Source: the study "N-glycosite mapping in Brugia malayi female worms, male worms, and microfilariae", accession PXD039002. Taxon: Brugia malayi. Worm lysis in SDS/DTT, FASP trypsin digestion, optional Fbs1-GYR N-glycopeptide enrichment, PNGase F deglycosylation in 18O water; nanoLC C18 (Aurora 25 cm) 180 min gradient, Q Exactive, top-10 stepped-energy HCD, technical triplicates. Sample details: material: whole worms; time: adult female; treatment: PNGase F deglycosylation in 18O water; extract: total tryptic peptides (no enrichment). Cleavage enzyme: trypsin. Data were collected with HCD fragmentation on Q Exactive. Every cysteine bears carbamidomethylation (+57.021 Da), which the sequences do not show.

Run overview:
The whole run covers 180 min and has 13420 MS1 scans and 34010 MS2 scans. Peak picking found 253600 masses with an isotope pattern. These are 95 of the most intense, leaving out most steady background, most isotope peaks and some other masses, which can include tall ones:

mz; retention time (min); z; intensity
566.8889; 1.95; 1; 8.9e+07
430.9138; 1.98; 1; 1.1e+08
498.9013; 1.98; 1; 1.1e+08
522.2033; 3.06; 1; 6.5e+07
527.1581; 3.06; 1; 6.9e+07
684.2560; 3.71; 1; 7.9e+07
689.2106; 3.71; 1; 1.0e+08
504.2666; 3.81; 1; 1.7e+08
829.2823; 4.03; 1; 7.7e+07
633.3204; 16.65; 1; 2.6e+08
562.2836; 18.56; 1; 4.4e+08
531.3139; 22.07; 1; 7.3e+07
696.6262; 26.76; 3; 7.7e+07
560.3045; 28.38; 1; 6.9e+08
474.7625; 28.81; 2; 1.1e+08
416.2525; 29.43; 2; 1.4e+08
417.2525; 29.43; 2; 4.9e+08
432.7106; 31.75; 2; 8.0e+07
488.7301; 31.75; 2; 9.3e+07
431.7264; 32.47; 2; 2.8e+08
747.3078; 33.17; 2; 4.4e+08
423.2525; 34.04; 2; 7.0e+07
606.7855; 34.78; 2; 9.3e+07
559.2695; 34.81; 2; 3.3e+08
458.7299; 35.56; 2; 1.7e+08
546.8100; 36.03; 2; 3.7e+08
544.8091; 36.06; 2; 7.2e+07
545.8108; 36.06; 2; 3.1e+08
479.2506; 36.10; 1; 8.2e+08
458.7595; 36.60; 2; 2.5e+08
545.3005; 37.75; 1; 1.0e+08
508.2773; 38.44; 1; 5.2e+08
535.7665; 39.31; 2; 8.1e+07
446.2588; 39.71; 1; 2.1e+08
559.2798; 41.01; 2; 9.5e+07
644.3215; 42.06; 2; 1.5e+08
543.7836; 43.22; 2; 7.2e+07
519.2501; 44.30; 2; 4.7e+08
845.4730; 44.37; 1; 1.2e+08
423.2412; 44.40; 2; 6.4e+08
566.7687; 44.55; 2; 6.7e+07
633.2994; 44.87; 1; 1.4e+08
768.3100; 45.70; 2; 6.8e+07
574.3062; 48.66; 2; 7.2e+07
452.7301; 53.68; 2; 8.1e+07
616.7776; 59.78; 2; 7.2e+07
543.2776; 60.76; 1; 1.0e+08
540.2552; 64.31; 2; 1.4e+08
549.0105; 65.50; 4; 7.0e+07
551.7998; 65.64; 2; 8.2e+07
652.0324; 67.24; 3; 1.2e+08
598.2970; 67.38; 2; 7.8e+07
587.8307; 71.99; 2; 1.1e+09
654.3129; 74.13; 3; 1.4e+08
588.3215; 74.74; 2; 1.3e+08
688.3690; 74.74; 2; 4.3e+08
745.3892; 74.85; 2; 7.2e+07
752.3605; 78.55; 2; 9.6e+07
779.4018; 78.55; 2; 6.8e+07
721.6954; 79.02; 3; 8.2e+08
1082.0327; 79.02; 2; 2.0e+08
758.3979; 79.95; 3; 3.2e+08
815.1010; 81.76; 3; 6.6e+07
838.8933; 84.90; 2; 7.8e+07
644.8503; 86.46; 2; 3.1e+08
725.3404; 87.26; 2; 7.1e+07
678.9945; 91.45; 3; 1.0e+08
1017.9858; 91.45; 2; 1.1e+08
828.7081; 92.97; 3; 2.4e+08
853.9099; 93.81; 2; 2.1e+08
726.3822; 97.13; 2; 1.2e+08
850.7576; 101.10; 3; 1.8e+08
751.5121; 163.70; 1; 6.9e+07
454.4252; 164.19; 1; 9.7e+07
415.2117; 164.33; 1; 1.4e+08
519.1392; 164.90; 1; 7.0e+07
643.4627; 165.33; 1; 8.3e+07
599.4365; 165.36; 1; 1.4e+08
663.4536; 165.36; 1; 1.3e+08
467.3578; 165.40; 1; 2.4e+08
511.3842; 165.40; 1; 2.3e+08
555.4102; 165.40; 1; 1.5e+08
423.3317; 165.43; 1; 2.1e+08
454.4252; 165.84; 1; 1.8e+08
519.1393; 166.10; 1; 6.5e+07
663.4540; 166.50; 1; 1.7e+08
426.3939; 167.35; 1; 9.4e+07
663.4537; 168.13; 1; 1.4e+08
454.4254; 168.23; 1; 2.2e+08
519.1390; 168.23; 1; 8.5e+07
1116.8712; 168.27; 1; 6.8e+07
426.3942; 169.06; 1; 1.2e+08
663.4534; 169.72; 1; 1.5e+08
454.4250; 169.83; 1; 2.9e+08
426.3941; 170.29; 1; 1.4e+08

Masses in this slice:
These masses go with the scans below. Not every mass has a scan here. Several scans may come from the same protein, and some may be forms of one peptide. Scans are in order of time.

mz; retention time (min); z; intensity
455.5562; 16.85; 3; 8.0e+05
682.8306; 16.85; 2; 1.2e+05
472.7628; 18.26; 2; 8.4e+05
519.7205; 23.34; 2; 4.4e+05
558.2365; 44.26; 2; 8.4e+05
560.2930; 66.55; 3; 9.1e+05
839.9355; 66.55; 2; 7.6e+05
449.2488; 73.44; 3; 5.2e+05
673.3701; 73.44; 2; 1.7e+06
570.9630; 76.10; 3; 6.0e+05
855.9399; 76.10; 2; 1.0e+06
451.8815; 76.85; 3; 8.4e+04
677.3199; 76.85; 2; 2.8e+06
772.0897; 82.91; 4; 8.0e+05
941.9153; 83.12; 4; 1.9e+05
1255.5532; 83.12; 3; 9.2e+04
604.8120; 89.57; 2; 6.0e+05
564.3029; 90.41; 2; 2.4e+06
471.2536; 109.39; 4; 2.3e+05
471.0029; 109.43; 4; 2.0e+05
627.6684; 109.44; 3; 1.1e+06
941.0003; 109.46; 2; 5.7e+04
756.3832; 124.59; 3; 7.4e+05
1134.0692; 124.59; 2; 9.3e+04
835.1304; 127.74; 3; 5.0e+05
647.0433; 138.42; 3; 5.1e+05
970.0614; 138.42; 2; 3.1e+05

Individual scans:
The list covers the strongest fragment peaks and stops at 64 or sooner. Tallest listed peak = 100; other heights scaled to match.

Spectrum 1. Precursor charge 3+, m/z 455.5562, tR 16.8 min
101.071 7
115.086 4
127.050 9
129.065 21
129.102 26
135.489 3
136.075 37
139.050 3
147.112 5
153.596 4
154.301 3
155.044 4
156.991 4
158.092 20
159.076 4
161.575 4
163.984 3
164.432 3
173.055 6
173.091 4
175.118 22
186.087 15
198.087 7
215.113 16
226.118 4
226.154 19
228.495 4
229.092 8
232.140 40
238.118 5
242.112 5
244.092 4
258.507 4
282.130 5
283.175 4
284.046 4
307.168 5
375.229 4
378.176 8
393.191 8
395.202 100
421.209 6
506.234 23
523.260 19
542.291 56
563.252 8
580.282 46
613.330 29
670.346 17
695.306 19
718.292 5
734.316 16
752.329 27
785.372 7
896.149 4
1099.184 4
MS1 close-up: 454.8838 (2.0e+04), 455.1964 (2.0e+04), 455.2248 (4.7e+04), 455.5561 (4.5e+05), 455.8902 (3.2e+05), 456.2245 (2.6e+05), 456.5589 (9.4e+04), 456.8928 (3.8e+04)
Best candidate: KPTGTGAGDGQYGR (prob. 0.99)
Protein: Bm2287 (bma-tiar-2, A0A0H5S701)
Peak assignments: 101.071 imm(Q), 129.065 internal GA, 136.075 imm(Y), 158.092 y1-17, 159.076 internal TG, 173.055 internal GD, 175.118 y1, 186.087 internal GQ, 215.113 y2-17, 226.154 b2, 232.140 y2, 244.092 internal AGD, 282.130 y5-17(2+), 307.168 b7(2+), 378.176 y3-17, 393.191 b9(2+), 395.202 y3, 506.234 y4-17, 523.260 y4, 542.291 b6, 563.252 y5-17, 580.282 y5, 613.330 b7, 670.346 b8, 695.306 y6, 734.316 y7-18, 752.329 y7, 785.372 b9

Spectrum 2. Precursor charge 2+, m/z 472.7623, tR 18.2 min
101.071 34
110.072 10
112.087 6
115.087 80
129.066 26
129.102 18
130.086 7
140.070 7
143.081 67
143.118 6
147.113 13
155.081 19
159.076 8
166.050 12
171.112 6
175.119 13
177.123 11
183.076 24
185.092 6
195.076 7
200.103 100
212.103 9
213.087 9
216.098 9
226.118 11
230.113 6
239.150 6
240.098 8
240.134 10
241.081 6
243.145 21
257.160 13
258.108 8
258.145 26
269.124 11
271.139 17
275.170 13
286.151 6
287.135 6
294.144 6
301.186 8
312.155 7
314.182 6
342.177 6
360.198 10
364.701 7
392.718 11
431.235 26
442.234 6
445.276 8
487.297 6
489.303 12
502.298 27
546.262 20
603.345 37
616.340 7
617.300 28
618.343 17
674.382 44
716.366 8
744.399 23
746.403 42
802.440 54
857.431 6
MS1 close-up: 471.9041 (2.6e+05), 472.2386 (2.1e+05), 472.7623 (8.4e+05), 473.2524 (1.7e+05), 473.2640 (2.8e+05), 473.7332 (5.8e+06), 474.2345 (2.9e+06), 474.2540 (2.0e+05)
Best candidate: AAGAATGGIQK (prob. 0.99)
Protein: Serine/threonine-protein phosphatase (bma-gsp-1, A0A0J9XZA1)
Peak assignments: 101.071 imm(Q), 115.087 a2, 129.066 internal AG, 129.102 y1-18, 130.086 y1-17, 143.081 b2, 143.118 internal GI-28, 147.113 y1, 159.076 internal TG, 171.112 internal GI, 200.103 b3, 212.103 internal ATG-18, 216.098 internal TGG, 230.113 internal ATG, 243.145 a4, 257.160 y2-18, 258.145 y2-17, 271.139 b4, 275.170 y2, 287.135 internal ATGG, 314.182 a5, 342.177 b5, 364.701 y8-17(2+), 392.718 y9-18(2+), 445.276 y4, 502.298 y5, 603.345 y6, 674.382 y7, 802.440 y9
Another precursor seems to contribute: ETVADAGQR, charge 2, m/z 473.73; its peaks: 175.119 y1, 360.198 y3, 431.235 y4, 546.262 y5, 617.300 y6, 716.366 y7

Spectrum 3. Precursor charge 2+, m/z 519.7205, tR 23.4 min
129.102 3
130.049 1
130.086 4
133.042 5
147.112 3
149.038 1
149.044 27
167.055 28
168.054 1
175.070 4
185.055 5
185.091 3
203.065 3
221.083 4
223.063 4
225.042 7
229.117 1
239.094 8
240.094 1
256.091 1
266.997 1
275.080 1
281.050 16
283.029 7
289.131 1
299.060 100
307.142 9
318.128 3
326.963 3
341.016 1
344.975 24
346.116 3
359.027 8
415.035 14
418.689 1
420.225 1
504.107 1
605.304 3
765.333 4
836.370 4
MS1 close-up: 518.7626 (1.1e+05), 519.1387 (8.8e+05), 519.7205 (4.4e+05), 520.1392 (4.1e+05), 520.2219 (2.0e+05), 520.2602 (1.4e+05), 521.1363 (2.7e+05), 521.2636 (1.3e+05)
Best candidate: DSACNAICK (prob. 0.90)
Protein: Bm2287 (bma-tiar-2, A0A0H5S701)
Peak assignments: 129.102 y1-18, 130.086 y1-17, 133.042 imm(C(cam)), 147.112 y1, 175.070 a2, 185.055 b2-18, 203.065 b2, 256.091 b3-18, 289.131 y2-18, 307.142 y2, 418.689 y7(2+), 420.225 y3, 605.304 y5, 765.333 y6, 836.370 y7

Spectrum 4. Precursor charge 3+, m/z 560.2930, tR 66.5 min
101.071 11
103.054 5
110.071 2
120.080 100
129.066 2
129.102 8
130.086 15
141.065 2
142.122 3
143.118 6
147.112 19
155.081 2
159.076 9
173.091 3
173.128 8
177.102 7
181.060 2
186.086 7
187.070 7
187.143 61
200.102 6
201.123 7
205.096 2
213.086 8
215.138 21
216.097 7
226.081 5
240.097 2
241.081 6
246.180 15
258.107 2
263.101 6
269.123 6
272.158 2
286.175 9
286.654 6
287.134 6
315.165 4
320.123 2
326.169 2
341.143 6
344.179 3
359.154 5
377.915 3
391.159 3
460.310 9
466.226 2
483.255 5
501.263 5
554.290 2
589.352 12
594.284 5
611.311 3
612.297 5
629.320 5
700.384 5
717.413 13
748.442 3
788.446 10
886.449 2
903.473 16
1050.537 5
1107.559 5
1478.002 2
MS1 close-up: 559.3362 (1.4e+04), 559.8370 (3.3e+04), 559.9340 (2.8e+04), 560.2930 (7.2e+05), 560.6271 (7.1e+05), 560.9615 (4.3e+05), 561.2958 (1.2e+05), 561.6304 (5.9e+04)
Best candidate: TLATNAGFDAQETIVK (prob. 0.99)
Protein: BMA-CCT-6, isoform a (bma-cct-6, A0A0K0IYN9)
Peak assignments: 101.071 imm(Q), 120.080 imm(F), 129.066 internal AG, 129.102 y1-18, 130.086 y1-17, 147.112 y1, 155.081 internal AT-18, 159.076 internal DA-28, 173.091 internal AT, 177.102 internal GF-28, 186.086 internal NA, 187.070 internal DA, 187.143 a2, 200.102 internal AQ, 205.096 internal GF, 215.138 b2, 216.097 internal TN, 240.097 internal QE-18, 246.180 y2, 258.107 internal QE, 263.101 internal FD, 269.123 internal ATN-18, 286.175 b3, 287.134 internal ATN, 320.123 internal GFD, 326.169 internal ETI-18, 341.143 internal QET-18, 344.179 internal ETI, 359.154 internal QET, 391.159 internal AGFD, 460.310 y4, 483.255 b5-18, 501.263 b5, 554.290 y10(2+), 589.352 y5, 611.311 b7-18, 612.297 b7-17, 629.320 b7, 700.384 y6-17, 717.413 y6, 788.446 y7, 886.449 y8-17, 903.473 y8, 1050.537 y9, 1107.559 y10

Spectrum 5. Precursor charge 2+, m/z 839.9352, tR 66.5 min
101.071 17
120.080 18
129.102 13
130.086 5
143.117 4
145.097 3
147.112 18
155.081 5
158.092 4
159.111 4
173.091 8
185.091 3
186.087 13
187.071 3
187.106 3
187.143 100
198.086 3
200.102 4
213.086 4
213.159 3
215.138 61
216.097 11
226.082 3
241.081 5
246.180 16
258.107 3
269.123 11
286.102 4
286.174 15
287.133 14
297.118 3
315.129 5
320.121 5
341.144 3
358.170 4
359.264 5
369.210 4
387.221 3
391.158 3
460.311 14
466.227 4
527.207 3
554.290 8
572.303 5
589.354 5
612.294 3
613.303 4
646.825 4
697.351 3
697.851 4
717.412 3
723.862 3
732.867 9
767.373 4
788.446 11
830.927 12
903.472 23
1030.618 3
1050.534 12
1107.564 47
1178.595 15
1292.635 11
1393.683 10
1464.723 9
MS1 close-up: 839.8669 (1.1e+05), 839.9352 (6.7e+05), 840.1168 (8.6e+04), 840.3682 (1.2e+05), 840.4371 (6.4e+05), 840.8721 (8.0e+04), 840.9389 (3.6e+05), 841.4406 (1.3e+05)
Same neutral mass as scan 4, in a different charge state and at about the same time. Shared peaks include scan 4's y4, y5, y6, y7, y8, y9, y10 and y10(2+).
Best candidate: TLATNAGFDAQETIVK (prob. 0.99)
Protein: BMA-CCT-6, isoform a (bma-cct-6, A0A0K0IYN9)
Peak assignments: 101.071 imm(Q), 120.080 imm(F), 129.102 y1-18, 130.086 y1-17, 145.097 internal AT-28, 147.112 y1, 155.081 internal AT-18, 158.092 internal NA-28, 173.091 internal AT, 186.087 internal NA, 187.071 internal DA, 187.143 a2, 198.086 internal TN-18, 200.102 internal AQ, 213.159 internal IV, 215.138 b2, 216.097 internal TN, 246.180 y2, 258.107 internal QE, 269.123 internal ATN-18, 286.174 b3, 287.133 internal ATN, 315.129 internal DAQ, 320.121 internal GFD, 358.170 internal ATNA, 359.264 y3, 369.210 b4-18, 387.221 b4, 391.158 internal AGFD, 460.311 y4, 554.290 y10(2+), 572.303 b6, 589.354 y5, 612.294 b7-17, 646.825 y12(2+), 697.351 y13(2+), 697.851 y13(2+) isotope, 717.412 y6, 723.862 y14-18(2+), 732.867 y14(2+), 788.446 y7, 830.927 precursor-18(2+), 903.472 y8, 1050.534 y9, 1107.564 y10, 1178.595 y11, 1292.635 y12, 1393.683 y13, 1464.723 y14

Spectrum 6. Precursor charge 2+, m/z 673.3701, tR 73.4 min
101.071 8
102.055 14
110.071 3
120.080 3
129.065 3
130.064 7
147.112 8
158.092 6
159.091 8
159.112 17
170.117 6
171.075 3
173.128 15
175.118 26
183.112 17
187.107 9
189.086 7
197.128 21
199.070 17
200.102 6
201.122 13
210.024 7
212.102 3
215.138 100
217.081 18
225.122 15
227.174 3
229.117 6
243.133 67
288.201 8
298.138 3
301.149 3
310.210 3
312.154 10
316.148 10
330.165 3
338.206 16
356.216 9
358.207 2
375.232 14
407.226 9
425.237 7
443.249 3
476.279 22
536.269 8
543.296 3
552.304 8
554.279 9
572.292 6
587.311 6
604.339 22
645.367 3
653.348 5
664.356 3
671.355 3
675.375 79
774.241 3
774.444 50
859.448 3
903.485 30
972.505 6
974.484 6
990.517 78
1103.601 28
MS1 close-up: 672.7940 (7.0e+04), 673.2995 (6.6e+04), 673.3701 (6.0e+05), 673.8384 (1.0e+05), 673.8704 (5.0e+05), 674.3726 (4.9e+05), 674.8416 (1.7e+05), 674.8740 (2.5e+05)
Best candidate: ELLSEVAQTSLR (prob. 0.99)
Protein: BMA-CCT-6, isoform a (bma-cct-6, A0A0K0IYN9)
Peak assignments: 101.071 imm(Q), 102.055 a1, 158.092 y1-17, 171.075 internal TS-18, 173.128 internal LS-28, 175.118 y1, 183.112 internal LS-18, 189.086 internal TS, 199.070 internal SE-18, 200.102 internal AQ, 201.122 internal LS, 215.138 a2, 217.081 internal SE, 225.122 b2-18, 227.174 internal LL, 229.117 internal EV, 243.133 b2, 288.201 y2, 298.138 internal SEV-18, 301.149 internal AQT, 312.154 internal LSE-18, 316.148 internal SEV, 330.165 internal LSE, 338.206 b3-18, 356.216 b3, 358.207 y3-17, 375.232 y3, 425.237 b4-18, 443.249 b4, 476.279 y4, 543.296 y10-18(2+), 552.304 y10(2+), 554.279 b5-18, 572.292 b5, 587.311 y5-17, 604.339 y5, 653.348 b6-18, 664.356 precursor-18(2+), 671.355 b6, 675.375 y6, 774.444 y7, 903.485 y8, 972.505 y9-18, 990.517 y9, 1103.601 y10

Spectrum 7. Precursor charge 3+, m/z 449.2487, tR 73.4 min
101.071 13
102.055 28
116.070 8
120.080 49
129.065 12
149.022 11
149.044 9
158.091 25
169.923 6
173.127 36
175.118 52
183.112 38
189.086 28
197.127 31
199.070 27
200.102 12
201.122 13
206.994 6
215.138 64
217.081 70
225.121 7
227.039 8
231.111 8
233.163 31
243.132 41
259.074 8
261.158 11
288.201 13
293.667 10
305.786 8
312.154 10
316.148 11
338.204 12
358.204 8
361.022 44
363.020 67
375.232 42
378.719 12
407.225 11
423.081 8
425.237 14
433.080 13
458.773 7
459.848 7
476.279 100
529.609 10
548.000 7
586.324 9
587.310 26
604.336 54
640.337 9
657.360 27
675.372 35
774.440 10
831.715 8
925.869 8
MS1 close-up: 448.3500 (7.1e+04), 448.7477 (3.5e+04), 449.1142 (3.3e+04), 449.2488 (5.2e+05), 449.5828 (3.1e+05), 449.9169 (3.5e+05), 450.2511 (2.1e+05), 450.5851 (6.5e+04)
The same neutral mass as scan 6, at another charge and at about the same time. Recurring here: scan 6's b2, y1, y2, y3, y4, y5, y6 and y7.
Best candidate: ELLSEVAQTSLR (prob. 0.99)
Protein: BMA-CCT-6, isoform a (bma-cct-6, A0A0K0IYN9)
Peak assignments: 101.071 imm(Q), 102.055 a1, 158.091 y1-17, 173.127 internal LS-28, 175.118 y1, 183.112 internal LS-18, 189.086 internal TS, 199.070 internal SE-18, 200.102 internal AQ, 201.122 internal LS, 215.138 a2, 217.081 internal SE, 225.121 b2-18, 243.132 b2, 288.201 y2, 293.667 y5-18(2+), 316.148 internal SEV, 338.204 b3-18, 358.204 y3-17, 375.232 y3, 378.719 y7-18(2+), 425.237 b4-18, 476.279 y4, 586.324 y5-18, 587.310 y5-17, 604.336 y5, 657.360 y6-18, 675.372 y6, 774.440 y7

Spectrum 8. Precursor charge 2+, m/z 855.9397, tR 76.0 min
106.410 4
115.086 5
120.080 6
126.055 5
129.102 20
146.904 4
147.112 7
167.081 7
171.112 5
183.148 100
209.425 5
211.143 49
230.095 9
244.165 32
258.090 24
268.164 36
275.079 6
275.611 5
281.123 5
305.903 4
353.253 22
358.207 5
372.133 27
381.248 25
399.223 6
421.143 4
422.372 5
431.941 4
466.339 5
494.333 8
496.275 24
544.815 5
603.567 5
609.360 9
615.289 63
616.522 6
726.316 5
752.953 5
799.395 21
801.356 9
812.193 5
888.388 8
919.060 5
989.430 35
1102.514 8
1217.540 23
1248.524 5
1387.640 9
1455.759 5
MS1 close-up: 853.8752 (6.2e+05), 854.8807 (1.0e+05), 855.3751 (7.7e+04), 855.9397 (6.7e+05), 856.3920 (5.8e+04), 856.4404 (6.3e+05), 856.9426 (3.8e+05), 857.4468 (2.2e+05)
Best candidate: IPIGLDITSGEPCNPK (prob. 0.99)
Protein: BMA-CCT-6, isoform a (bma-cct-6, A0A0K0IYN9)
Peak assignments: 129.102 y1-18, 147.112 y1, 171.112 internal IG, 183.148 a2, 211.143 b2, 230.095 internal PC-28, 244.165 y2, 258.090 internal PC, 268.164 internal PIG, 275.079 internal CN, 353.253 a4, 358.207 y3, 372.133 internal PCN, 381.248 b4, 399.223 internal IGLD, 466.339 a5, 494.333 b5, 496.275 internal PIGLD, 609.360 b6, 615.289 y5, 726.316 y6-18, 799.395 y15(2+), 801.356 y7, 888.388 y8, 989.430 y9, 1102.514 y10, 1217.540 y11, 1387.640 y13

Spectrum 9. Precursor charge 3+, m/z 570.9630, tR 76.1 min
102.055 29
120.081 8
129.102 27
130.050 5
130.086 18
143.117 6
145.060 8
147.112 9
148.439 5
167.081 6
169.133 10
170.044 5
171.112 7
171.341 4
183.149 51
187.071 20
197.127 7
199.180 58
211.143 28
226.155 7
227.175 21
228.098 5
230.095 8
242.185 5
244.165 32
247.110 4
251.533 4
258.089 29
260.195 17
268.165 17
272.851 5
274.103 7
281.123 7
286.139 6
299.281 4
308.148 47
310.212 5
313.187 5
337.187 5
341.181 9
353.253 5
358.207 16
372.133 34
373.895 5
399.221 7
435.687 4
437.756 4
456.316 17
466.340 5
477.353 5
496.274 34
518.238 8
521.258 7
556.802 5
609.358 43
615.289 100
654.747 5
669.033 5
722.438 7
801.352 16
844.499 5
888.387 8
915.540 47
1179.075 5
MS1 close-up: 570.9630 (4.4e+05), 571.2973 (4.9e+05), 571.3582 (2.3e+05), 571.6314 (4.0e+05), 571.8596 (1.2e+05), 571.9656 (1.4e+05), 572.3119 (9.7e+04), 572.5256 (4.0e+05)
Same neutral mass as scan 8, at another charge and at about the same time. Shared peaks include that scan's b2, b6, y1, y2, y3, y5, y7 and y8.
Best candidate: IPIGLDITSGEPCNPK (prob. 0.99)
Protein: BMA-CCT-6, isoform a (bma-cct-6, A0A0K0IYN9)
Peak assignments: 102.055 imm(E), 129.102 y1-18, 130.086 y1-17, 143.117 internal IG-28, 145.060 internal SG, 147.112 y1, 171.112 internal IG, 183.149 a2, 187.071 internal GE, 211.143 b2, 226.155 y2-18, 230.095 internal PC-28, 244.165 y2, 258.089 internal PC, 268.165 internal PIG, 274.103 internal SGE, 286.139 internal GLD, 308.148 y5(2+), 341.181 y3-17, 358.207 y3, 372.133 internal PCN, 399.221 internal IGLD, 435.687 y8-18(2+), 496.274 internal PIGLD, 518.238 y4, 609.358 b6, 615.289 y5, 722.438 b7, 801.352 y7, 888.387 y8

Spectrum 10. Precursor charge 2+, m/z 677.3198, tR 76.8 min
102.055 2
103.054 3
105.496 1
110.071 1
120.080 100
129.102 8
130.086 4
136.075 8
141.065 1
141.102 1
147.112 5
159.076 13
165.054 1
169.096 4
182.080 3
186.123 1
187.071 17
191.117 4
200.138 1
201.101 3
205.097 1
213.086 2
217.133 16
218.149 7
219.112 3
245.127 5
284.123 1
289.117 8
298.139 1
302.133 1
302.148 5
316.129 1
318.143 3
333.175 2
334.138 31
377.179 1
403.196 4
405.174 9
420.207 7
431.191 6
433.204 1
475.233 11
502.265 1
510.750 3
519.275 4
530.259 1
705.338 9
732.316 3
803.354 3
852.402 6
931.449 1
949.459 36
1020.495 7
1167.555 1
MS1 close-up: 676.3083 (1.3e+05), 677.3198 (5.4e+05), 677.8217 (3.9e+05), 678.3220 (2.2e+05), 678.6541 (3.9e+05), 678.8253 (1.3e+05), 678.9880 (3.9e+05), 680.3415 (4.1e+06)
Best candidate: DAFAPFGEVSDAK (prob. 0.99)
Protein: Bm2287 (bma-tiar-2, A0A0H5S701)
Peak assignments: 102.055 imm(E), 120.080 imm(F), 129.102 y1-18, 130.086 y1-17, 141.102 internal AP-28, 147.112 y1, 159.076 a2, 169.096 internal AP, 187.071 b2, 191.117 internal AF-28, 200.138 y2-18, 205.097 internal FG, 217.133 internal PF-28, 218.149 y2, 219.112 internal AF, 245.127 internal PF, 284.123 internal VSD-18, 302.133 internal VSD, 302.148 internal PFG, 316.129 b3-18, 333.175 y3, 334.138 b3, 377.179 a4, 405.174 b4, 420.207 y4, 431.191 internal PFGE, 433.204 internal FGEV, 475.233 y9(2+), 510.750 y10(2+), 519.275 y5, 530.259 internal PFGEV, 705.338 y7, 852.402 y8, 931.449 y9-18, 949.459 y9, 1020.495 y10, 1167.555 y11

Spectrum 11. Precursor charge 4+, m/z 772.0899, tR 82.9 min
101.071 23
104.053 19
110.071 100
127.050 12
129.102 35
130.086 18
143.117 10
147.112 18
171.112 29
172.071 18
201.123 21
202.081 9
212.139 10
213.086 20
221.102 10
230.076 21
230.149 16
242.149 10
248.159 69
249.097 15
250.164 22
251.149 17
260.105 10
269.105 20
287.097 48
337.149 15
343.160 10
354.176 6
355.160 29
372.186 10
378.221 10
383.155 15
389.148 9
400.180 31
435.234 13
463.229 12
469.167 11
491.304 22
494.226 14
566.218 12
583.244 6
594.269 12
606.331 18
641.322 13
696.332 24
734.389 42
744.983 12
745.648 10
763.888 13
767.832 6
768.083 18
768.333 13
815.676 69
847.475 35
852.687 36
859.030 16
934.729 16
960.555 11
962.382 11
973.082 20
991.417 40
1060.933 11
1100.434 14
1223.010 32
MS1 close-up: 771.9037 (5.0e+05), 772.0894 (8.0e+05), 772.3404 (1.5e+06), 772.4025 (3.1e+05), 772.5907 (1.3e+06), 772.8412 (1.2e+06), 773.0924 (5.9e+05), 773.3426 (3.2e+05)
Best candidate: IGNDLQPDLHMIEMQEMQHESDMDTK (prob. 0.90)
Protein: BMA-CCT-6, isoform a (bma-cct-6, A0A0K0IYN9)
Peak assignments: 101.071 imm(Q), 104.053 imm(M), 110.071 imm(H), 129.102 y1-18, 130.086 y1-17, 143.117 a2, 147.112 y1, 171.112 b2, 230.149 y2-18, 248.159 y2, 287.097 internal GND, 343.160 internal NDL, 372.186 a4, 383.155 b4-17, 389.148 internal EMQ, 400.180 b4, 463.229 internal PDLH, 469.167 internal HESD, 494.226 y4, 594.269 internal PDLHM, 641.322 b6, 744.983 y18(3+), 767.832 precursor-17(4+), 768.083 precursor-17(4+) isotope, 768.333 precursor-17(4+) 2nd isotope, 815.676 y20(3+), 962.382 y8, 991.417 y25(3+), 1223.010 y20(2+)

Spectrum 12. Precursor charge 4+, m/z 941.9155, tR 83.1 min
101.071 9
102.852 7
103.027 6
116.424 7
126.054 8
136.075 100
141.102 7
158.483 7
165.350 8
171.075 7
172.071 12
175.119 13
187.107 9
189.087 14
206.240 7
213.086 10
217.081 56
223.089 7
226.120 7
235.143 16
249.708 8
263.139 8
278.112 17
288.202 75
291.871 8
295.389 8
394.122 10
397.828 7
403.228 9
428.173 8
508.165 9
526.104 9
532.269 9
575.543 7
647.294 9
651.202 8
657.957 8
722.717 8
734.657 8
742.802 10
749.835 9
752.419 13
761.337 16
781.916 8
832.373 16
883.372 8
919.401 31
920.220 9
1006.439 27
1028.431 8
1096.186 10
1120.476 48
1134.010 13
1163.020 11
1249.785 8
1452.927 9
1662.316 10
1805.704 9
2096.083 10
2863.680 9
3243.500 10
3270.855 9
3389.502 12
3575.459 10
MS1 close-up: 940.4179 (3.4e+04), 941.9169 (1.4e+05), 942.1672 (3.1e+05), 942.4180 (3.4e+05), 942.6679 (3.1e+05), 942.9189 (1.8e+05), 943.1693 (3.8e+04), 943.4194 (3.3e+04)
Best candidate: SELNYDDVYNQTGPDNTSVYVGNVNSSANDEDLR (prob. 0.90)
Protein: Bm2287 (bma-tiar-2, A0A0H5S701)
Peak assignments: 101.071 imm(Q), 136.075 imm(Y), 172.071 internal GN, 175.119 y1, 187.107 internal SV, 189.087 a2, 213.086 internal PD, 217.081 b2, 235.143 internal VY-28, 263.139 internal VY, 278.112 internal NY, 288.202 y2, 394.122 internal YDD, 403.228 y3, 428.173 internal PDNT, 508.165 internal NYDD, 532.269 y4, 647.294 y5, 761.337 y6, 832.373 y7, 919.401 y8, 1006.439 y9, 1120.476 y10

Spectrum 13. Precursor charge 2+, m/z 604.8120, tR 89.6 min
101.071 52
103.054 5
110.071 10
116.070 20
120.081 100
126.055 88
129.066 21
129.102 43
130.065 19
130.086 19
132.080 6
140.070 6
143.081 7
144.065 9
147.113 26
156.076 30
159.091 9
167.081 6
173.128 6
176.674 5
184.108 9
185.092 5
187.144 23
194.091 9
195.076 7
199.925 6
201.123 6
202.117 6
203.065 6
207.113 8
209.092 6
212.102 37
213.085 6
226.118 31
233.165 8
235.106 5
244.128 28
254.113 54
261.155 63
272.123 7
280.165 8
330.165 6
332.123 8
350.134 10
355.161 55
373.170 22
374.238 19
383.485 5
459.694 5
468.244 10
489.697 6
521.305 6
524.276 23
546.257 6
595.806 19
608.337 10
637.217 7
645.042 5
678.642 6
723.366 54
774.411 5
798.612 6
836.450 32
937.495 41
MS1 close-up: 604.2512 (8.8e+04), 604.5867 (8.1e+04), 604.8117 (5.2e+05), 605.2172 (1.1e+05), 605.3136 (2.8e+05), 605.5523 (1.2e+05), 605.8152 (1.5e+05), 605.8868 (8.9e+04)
Best candidate: (ac)-TQTLDSFINK (prob. 0.99)
Protein: U6 snRNA-associated Sm-like protein LSm8 (bma-lsm-8, A0A0H5S1I3)
Peak assignments: 101.071 imm(Q), 116.070 a1, 120.081 imm(F), 129.102 y1-18, 130.086 y1-17, 144.065 b1, 147.113 y1, 203.065 internal DS, 207.113 internal SF-28, 235.106 internal SF, 244.128 a2, 254.113 b2-18, 261.155 y2, 272.123 b2, 330.165 internal TLD, 332.123 internal DSF-18, 350.134 internal DSF, 355.161 b3-18, 373.170 b3, 374.238 y3, 468.244 b4-18, 521.305 y4, 524.276 y9-18(2+), 595.806 precursor-18(2+), 608.337 y5, 723.366 y6, 836.450 y7, 937.495 y8

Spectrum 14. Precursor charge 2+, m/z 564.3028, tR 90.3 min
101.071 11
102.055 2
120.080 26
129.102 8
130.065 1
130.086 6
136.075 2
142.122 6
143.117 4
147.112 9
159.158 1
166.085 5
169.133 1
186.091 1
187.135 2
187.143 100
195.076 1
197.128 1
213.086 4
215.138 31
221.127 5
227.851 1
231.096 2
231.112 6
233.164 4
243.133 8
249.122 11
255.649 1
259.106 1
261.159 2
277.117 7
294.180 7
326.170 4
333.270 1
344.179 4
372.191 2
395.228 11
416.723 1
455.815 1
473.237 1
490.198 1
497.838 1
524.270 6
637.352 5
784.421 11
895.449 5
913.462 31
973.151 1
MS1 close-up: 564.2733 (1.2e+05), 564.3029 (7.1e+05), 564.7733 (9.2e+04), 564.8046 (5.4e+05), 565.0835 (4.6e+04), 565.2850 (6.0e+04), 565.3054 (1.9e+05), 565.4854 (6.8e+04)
Best candidate: TLEFLETFK (prob. 0.99)
Protein: BMA-CCT-6, isoform a (bma-cct-6, A0A0K0IYN9)
Peak assignments: 102.055 imm(E), 120.080 imm(F), 129.102 y1-18, 130.086 y1-17, 147.112 y1, 187.143 a2, 197.128 b2-18, 213.086 internal ET-18, 215.138 b2, 221.127 internal TF-28, 231.096 internal ET, 231.112 internal TF-18, 233.164 internal FL-28, 243.133 internal LE, 249.122 internal TF, 259.106 internal EF-18, 261.159 internal FL, 277.117 internal EF, 294.180 y2, 326.170 b3-18, 344.179 b3, 395.228 y3, 473.237 b4-18, 524.270 y4, 637.352 y5, 784.421 y6, 895.449 y7-18, 913.462 y7

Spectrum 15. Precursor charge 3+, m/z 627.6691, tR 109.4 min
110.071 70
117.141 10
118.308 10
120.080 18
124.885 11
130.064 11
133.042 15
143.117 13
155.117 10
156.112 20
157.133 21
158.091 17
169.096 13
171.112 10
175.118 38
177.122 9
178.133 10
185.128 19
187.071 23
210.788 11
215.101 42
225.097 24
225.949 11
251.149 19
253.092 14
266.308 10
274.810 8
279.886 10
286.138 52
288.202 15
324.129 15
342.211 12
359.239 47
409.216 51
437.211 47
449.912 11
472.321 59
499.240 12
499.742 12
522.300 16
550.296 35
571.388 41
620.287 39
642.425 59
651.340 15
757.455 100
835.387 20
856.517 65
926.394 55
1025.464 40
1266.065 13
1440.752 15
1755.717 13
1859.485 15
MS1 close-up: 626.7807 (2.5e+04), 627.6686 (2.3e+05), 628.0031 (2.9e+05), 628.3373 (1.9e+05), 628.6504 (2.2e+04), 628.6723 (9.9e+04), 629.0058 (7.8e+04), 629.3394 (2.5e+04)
Best candidate: LADHITDCVVDAVLAIR (prob. 0.99)
Protein: BMA-CCT-6, isoform a (bma-cct-6, A0A0K0IYN9)
Peak assignments: 110.071 imm(H), 133.042 imm(C(cam)), 143.117 internal AV-28, 157.133 a2, 158.091 y1-17, 171.112 internal AV, 175.118 y1, 185.128 b2, 187.071 internal AD, 215.101 internal VD, 225.097 internal DH-28, 251.149 internal HI, 253.092 internal DH, 286.138 internal VDA, 288.202 y2, 324.129 internal ADH, 342.211 y3-17, 359.239 y3, 409.216 a4, 437.211 b4, 472.321 y4, 522.300 a5, 550.296 b5, 571.388 y5, 620.287 b11(2+), 642.425 y6, 651.340 b6, 757.455 y7, 856.517 y8, 926.394 b8, 1025.464 b9

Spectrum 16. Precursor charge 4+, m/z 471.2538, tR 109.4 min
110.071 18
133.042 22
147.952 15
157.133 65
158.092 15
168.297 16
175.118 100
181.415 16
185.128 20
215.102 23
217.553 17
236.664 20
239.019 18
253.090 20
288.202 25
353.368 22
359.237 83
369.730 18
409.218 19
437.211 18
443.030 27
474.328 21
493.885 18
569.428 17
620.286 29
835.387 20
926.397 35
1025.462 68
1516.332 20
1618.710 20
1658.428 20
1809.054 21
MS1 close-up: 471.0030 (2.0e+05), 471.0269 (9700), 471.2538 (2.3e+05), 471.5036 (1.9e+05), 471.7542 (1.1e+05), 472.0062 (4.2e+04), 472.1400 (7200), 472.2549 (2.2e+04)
Best candidate: LADHITDCVVDAVLAIR with an M+1 precursor (prob. 0.99)
Protein: BMA-CCT-6, isoform a (bma-cct-6, A0A0K0IYN9)
Peak assignments: 110.071 imm(H), 133.042 imm(C(cam)), 157.133 a2, 158.092 y1-17, 175.118 y1, 185.128 b2, 215.102 internal VD, 236.664 y4(2+), 253.090 internal DH, 288.202 y2, 359.237 y3, 409.218 a4, 437.211 b4, 620.286 b11(2+), 926.397 b8, 1025.462 b9

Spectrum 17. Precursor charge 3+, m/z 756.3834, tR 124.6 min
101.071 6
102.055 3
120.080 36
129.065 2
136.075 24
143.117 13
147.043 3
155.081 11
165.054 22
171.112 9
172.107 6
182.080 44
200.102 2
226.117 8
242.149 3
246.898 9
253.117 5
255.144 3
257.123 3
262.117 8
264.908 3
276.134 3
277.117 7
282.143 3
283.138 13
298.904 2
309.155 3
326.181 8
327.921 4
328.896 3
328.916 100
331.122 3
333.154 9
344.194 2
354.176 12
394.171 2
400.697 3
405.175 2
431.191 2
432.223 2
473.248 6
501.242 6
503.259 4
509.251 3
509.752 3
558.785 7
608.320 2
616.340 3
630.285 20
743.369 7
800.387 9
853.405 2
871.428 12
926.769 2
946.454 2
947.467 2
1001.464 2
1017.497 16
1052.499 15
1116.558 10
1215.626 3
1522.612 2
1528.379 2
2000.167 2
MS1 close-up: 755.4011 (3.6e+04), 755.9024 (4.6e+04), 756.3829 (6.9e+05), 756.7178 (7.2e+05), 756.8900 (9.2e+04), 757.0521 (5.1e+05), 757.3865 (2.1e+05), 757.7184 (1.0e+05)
Best candidate: AVFNALSDQAVVPGAGAFEIGAY (prob. 0.90)
Protein: BMA-CCT-6, isoform a (bma-cct-6, A0A0K0IYN9)
Peak assignments: 101.071 imm(Q), 102.055 imm(E), 120.080 imm(F), 136.075 imm(Y), 143.117 a2, 171.112 b2, 182.080 y1, 200.102 internal AGA, 226.117 internal PGA, 242.149 internal IGA, 253.117 y2, 257.123 internal GAGA, 276.134 internal GAF, 283.138 internal PGAG, 331.122 internal SDQ, 333.154 internal FNA, 354.176 internal PGAGA, 405.175 internal GAFE, 432.223 b4, 501.242 internal PGAGAF, 503.259 b5, 616.340 b6, 800.387 b8-18, 946.454 b9, 1017.497 b10, 1052.499 y11, 1116.558 b11, 1215.626 b12

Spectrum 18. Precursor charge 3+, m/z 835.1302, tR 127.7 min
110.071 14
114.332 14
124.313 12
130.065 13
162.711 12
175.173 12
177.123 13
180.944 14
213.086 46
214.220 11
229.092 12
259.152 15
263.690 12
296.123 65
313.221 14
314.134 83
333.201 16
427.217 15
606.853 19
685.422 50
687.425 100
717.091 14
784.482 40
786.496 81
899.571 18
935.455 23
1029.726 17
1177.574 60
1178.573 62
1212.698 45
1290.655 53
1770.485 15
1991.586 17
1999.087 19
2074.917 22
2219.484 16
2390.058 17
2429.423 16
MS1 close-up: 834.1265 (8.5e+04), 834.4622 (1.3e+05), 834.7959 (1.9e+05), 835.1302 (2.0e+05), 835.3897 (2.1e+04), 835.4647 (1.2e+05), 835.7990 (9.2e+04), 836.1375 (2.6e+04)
Best candidate: no reliable match

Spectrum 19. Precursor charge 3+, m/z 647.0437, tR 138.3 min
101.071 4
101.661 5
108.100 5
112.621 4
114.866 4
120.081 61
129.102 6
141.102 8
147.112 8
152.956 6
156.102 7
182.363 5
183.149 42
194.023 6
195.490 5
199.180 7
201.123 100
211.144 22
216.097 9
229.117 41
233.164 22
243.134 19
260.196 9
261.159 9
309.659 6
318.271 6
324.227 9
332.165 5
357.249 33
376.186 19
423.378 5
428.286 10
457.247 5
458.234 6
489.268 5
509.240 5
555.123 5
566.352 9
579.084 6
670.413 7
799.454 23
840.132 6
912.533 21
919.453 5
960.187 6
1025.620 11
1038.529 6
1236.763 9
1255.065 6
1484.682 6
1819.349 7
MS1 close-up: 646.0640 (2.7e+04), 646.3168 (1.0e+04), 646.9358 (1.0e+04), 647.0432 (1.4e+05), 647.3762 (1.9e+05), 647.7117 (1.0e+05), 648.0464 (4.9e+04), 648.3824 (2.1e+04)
Best candidate: DIFLSQPILLELEAPLK (prob. 0.99)
Protein: Serine/threonine-protein phosphatase (bma-gsp-1, A0A0J9XZA1)
Peak assignments: 101.071 imm(Q), 120.081 imm(F), 129.102 y1-18, 147.112 y1, 183.149 internal PI-28, 201.123 a2, 211.144 internal PI, 216.097 internal SQ, 229.117 b2, 233.164 internal IF-28, 243.134 internal LE, 260.196 y2, 261.159 internal IF, 324.227 internal PIL, 357.249 y3, 376.186 b3, 428.286 y4, 489.268 b4, 566.352 internal PILLE, 670.413 y6, 799.454 y7, 912.533 y8, 1025.620 y9

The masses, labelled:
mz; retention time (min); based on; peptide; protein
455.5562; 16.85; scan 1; KPTGTGAGDGQYGR; bma-tiar-2
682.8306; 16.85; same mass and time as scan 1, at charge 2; KPTGTGAGDGQYGR; bma-tiar-2
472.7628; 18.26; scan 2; AAGAATGGIQK; bma-gsp-1
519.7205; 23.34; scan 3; DSACNAICK; bma-tiar-2
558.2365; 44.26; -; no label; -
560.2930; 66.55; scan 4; TLATNAGFDAQETIVK; bma-cct-6
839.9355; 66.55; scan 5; TLATNAGFDAQETIVK; bma-cct-6
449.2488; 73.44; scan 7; ELLSEVAQTSLR; bma-cct-6
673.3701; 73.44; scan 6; ELLSEVAQTSLR; bma-cct-6
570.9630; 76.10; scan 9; IPIGLDITSGEPCNPK; bma-cct-6
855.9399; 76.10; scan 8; IPIGLDITSGEPCNPK; bma-cct-6
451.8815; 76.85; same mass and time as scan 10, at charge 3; DAFAPFGEVSDAK; bma-tiar-2
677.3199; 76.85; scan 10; DAFAPFGEVSDAK; bma-tiar-2
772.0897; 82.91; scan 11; IGNDLQPDLHMIEMQEMQHESDMDTK; bma-cct-6
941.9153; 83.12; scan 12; SELNYDDVYNQTGPDNTSVYVGNVNSSANDEDLR; bma-tiar-2
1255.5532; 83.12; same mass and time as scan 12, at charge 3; SELNYDDVYNQTGPDNTSVYVGNVNSSANDEDLR; bma-tiar-2
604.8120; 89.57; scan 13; (ac)-TQTLDSFINK; bma-lsm-8
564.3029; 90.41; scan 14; TLEFLETFK; bma-cct-6
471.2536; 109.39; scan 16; LADHITDCVVDAVLAIR with an M+1 precursor; bma-cct-6
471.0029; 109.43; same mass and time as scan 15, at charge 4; LADHITDCVVDAVLAIR; bma-cct-6
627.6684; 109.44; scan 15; LADHITDCVVDAVLAIR; bma-cct-6
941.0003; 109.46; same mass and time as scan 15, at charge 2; LADHITDCVVDAVLAIR; bma-cct-6
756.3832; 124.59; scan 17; AVFNALSDQAVVPGAGAFEIGAY; bma-cct-6
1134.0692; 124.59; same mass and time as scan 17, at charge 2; AVFNALSDQAVVPGAGAFEIGAY; bma-cct-6
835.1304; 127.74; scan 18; no label; -
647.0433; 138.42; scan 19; DIFLSQPILLELEAPLK; bma-gsp-1
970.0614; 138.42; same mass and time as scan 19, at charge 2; DIFLSQPILLELEAPLK; bma-gsp-1

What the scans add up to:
- Scans 1, 3, 10 and 12: 4 peptides of Bm2287 (bma-tiar-2, A0A0H5S701). These scans cover residues 213-225, 274-321 and 350-358 of its 454 residues.
- Scans 2 and 19: 2 peptides of Serine/threonine-protein phosphatase (bma-gsp-1, A0A0J9XZA1). These scans cover residues 44-60 and 322-332 of its 334 residues.
- Scans 4, 5, 6, 7, 8, 9, 11, 14, 15, 16 and 17: 7 peptides of BMA-CCT-6, isoform a (bma-cct-6, A0A0K0IYN9). These scans cover residues 130-138, 146-157, 164-206, 404-426, 457-472 and 484-499 of its 540 residues.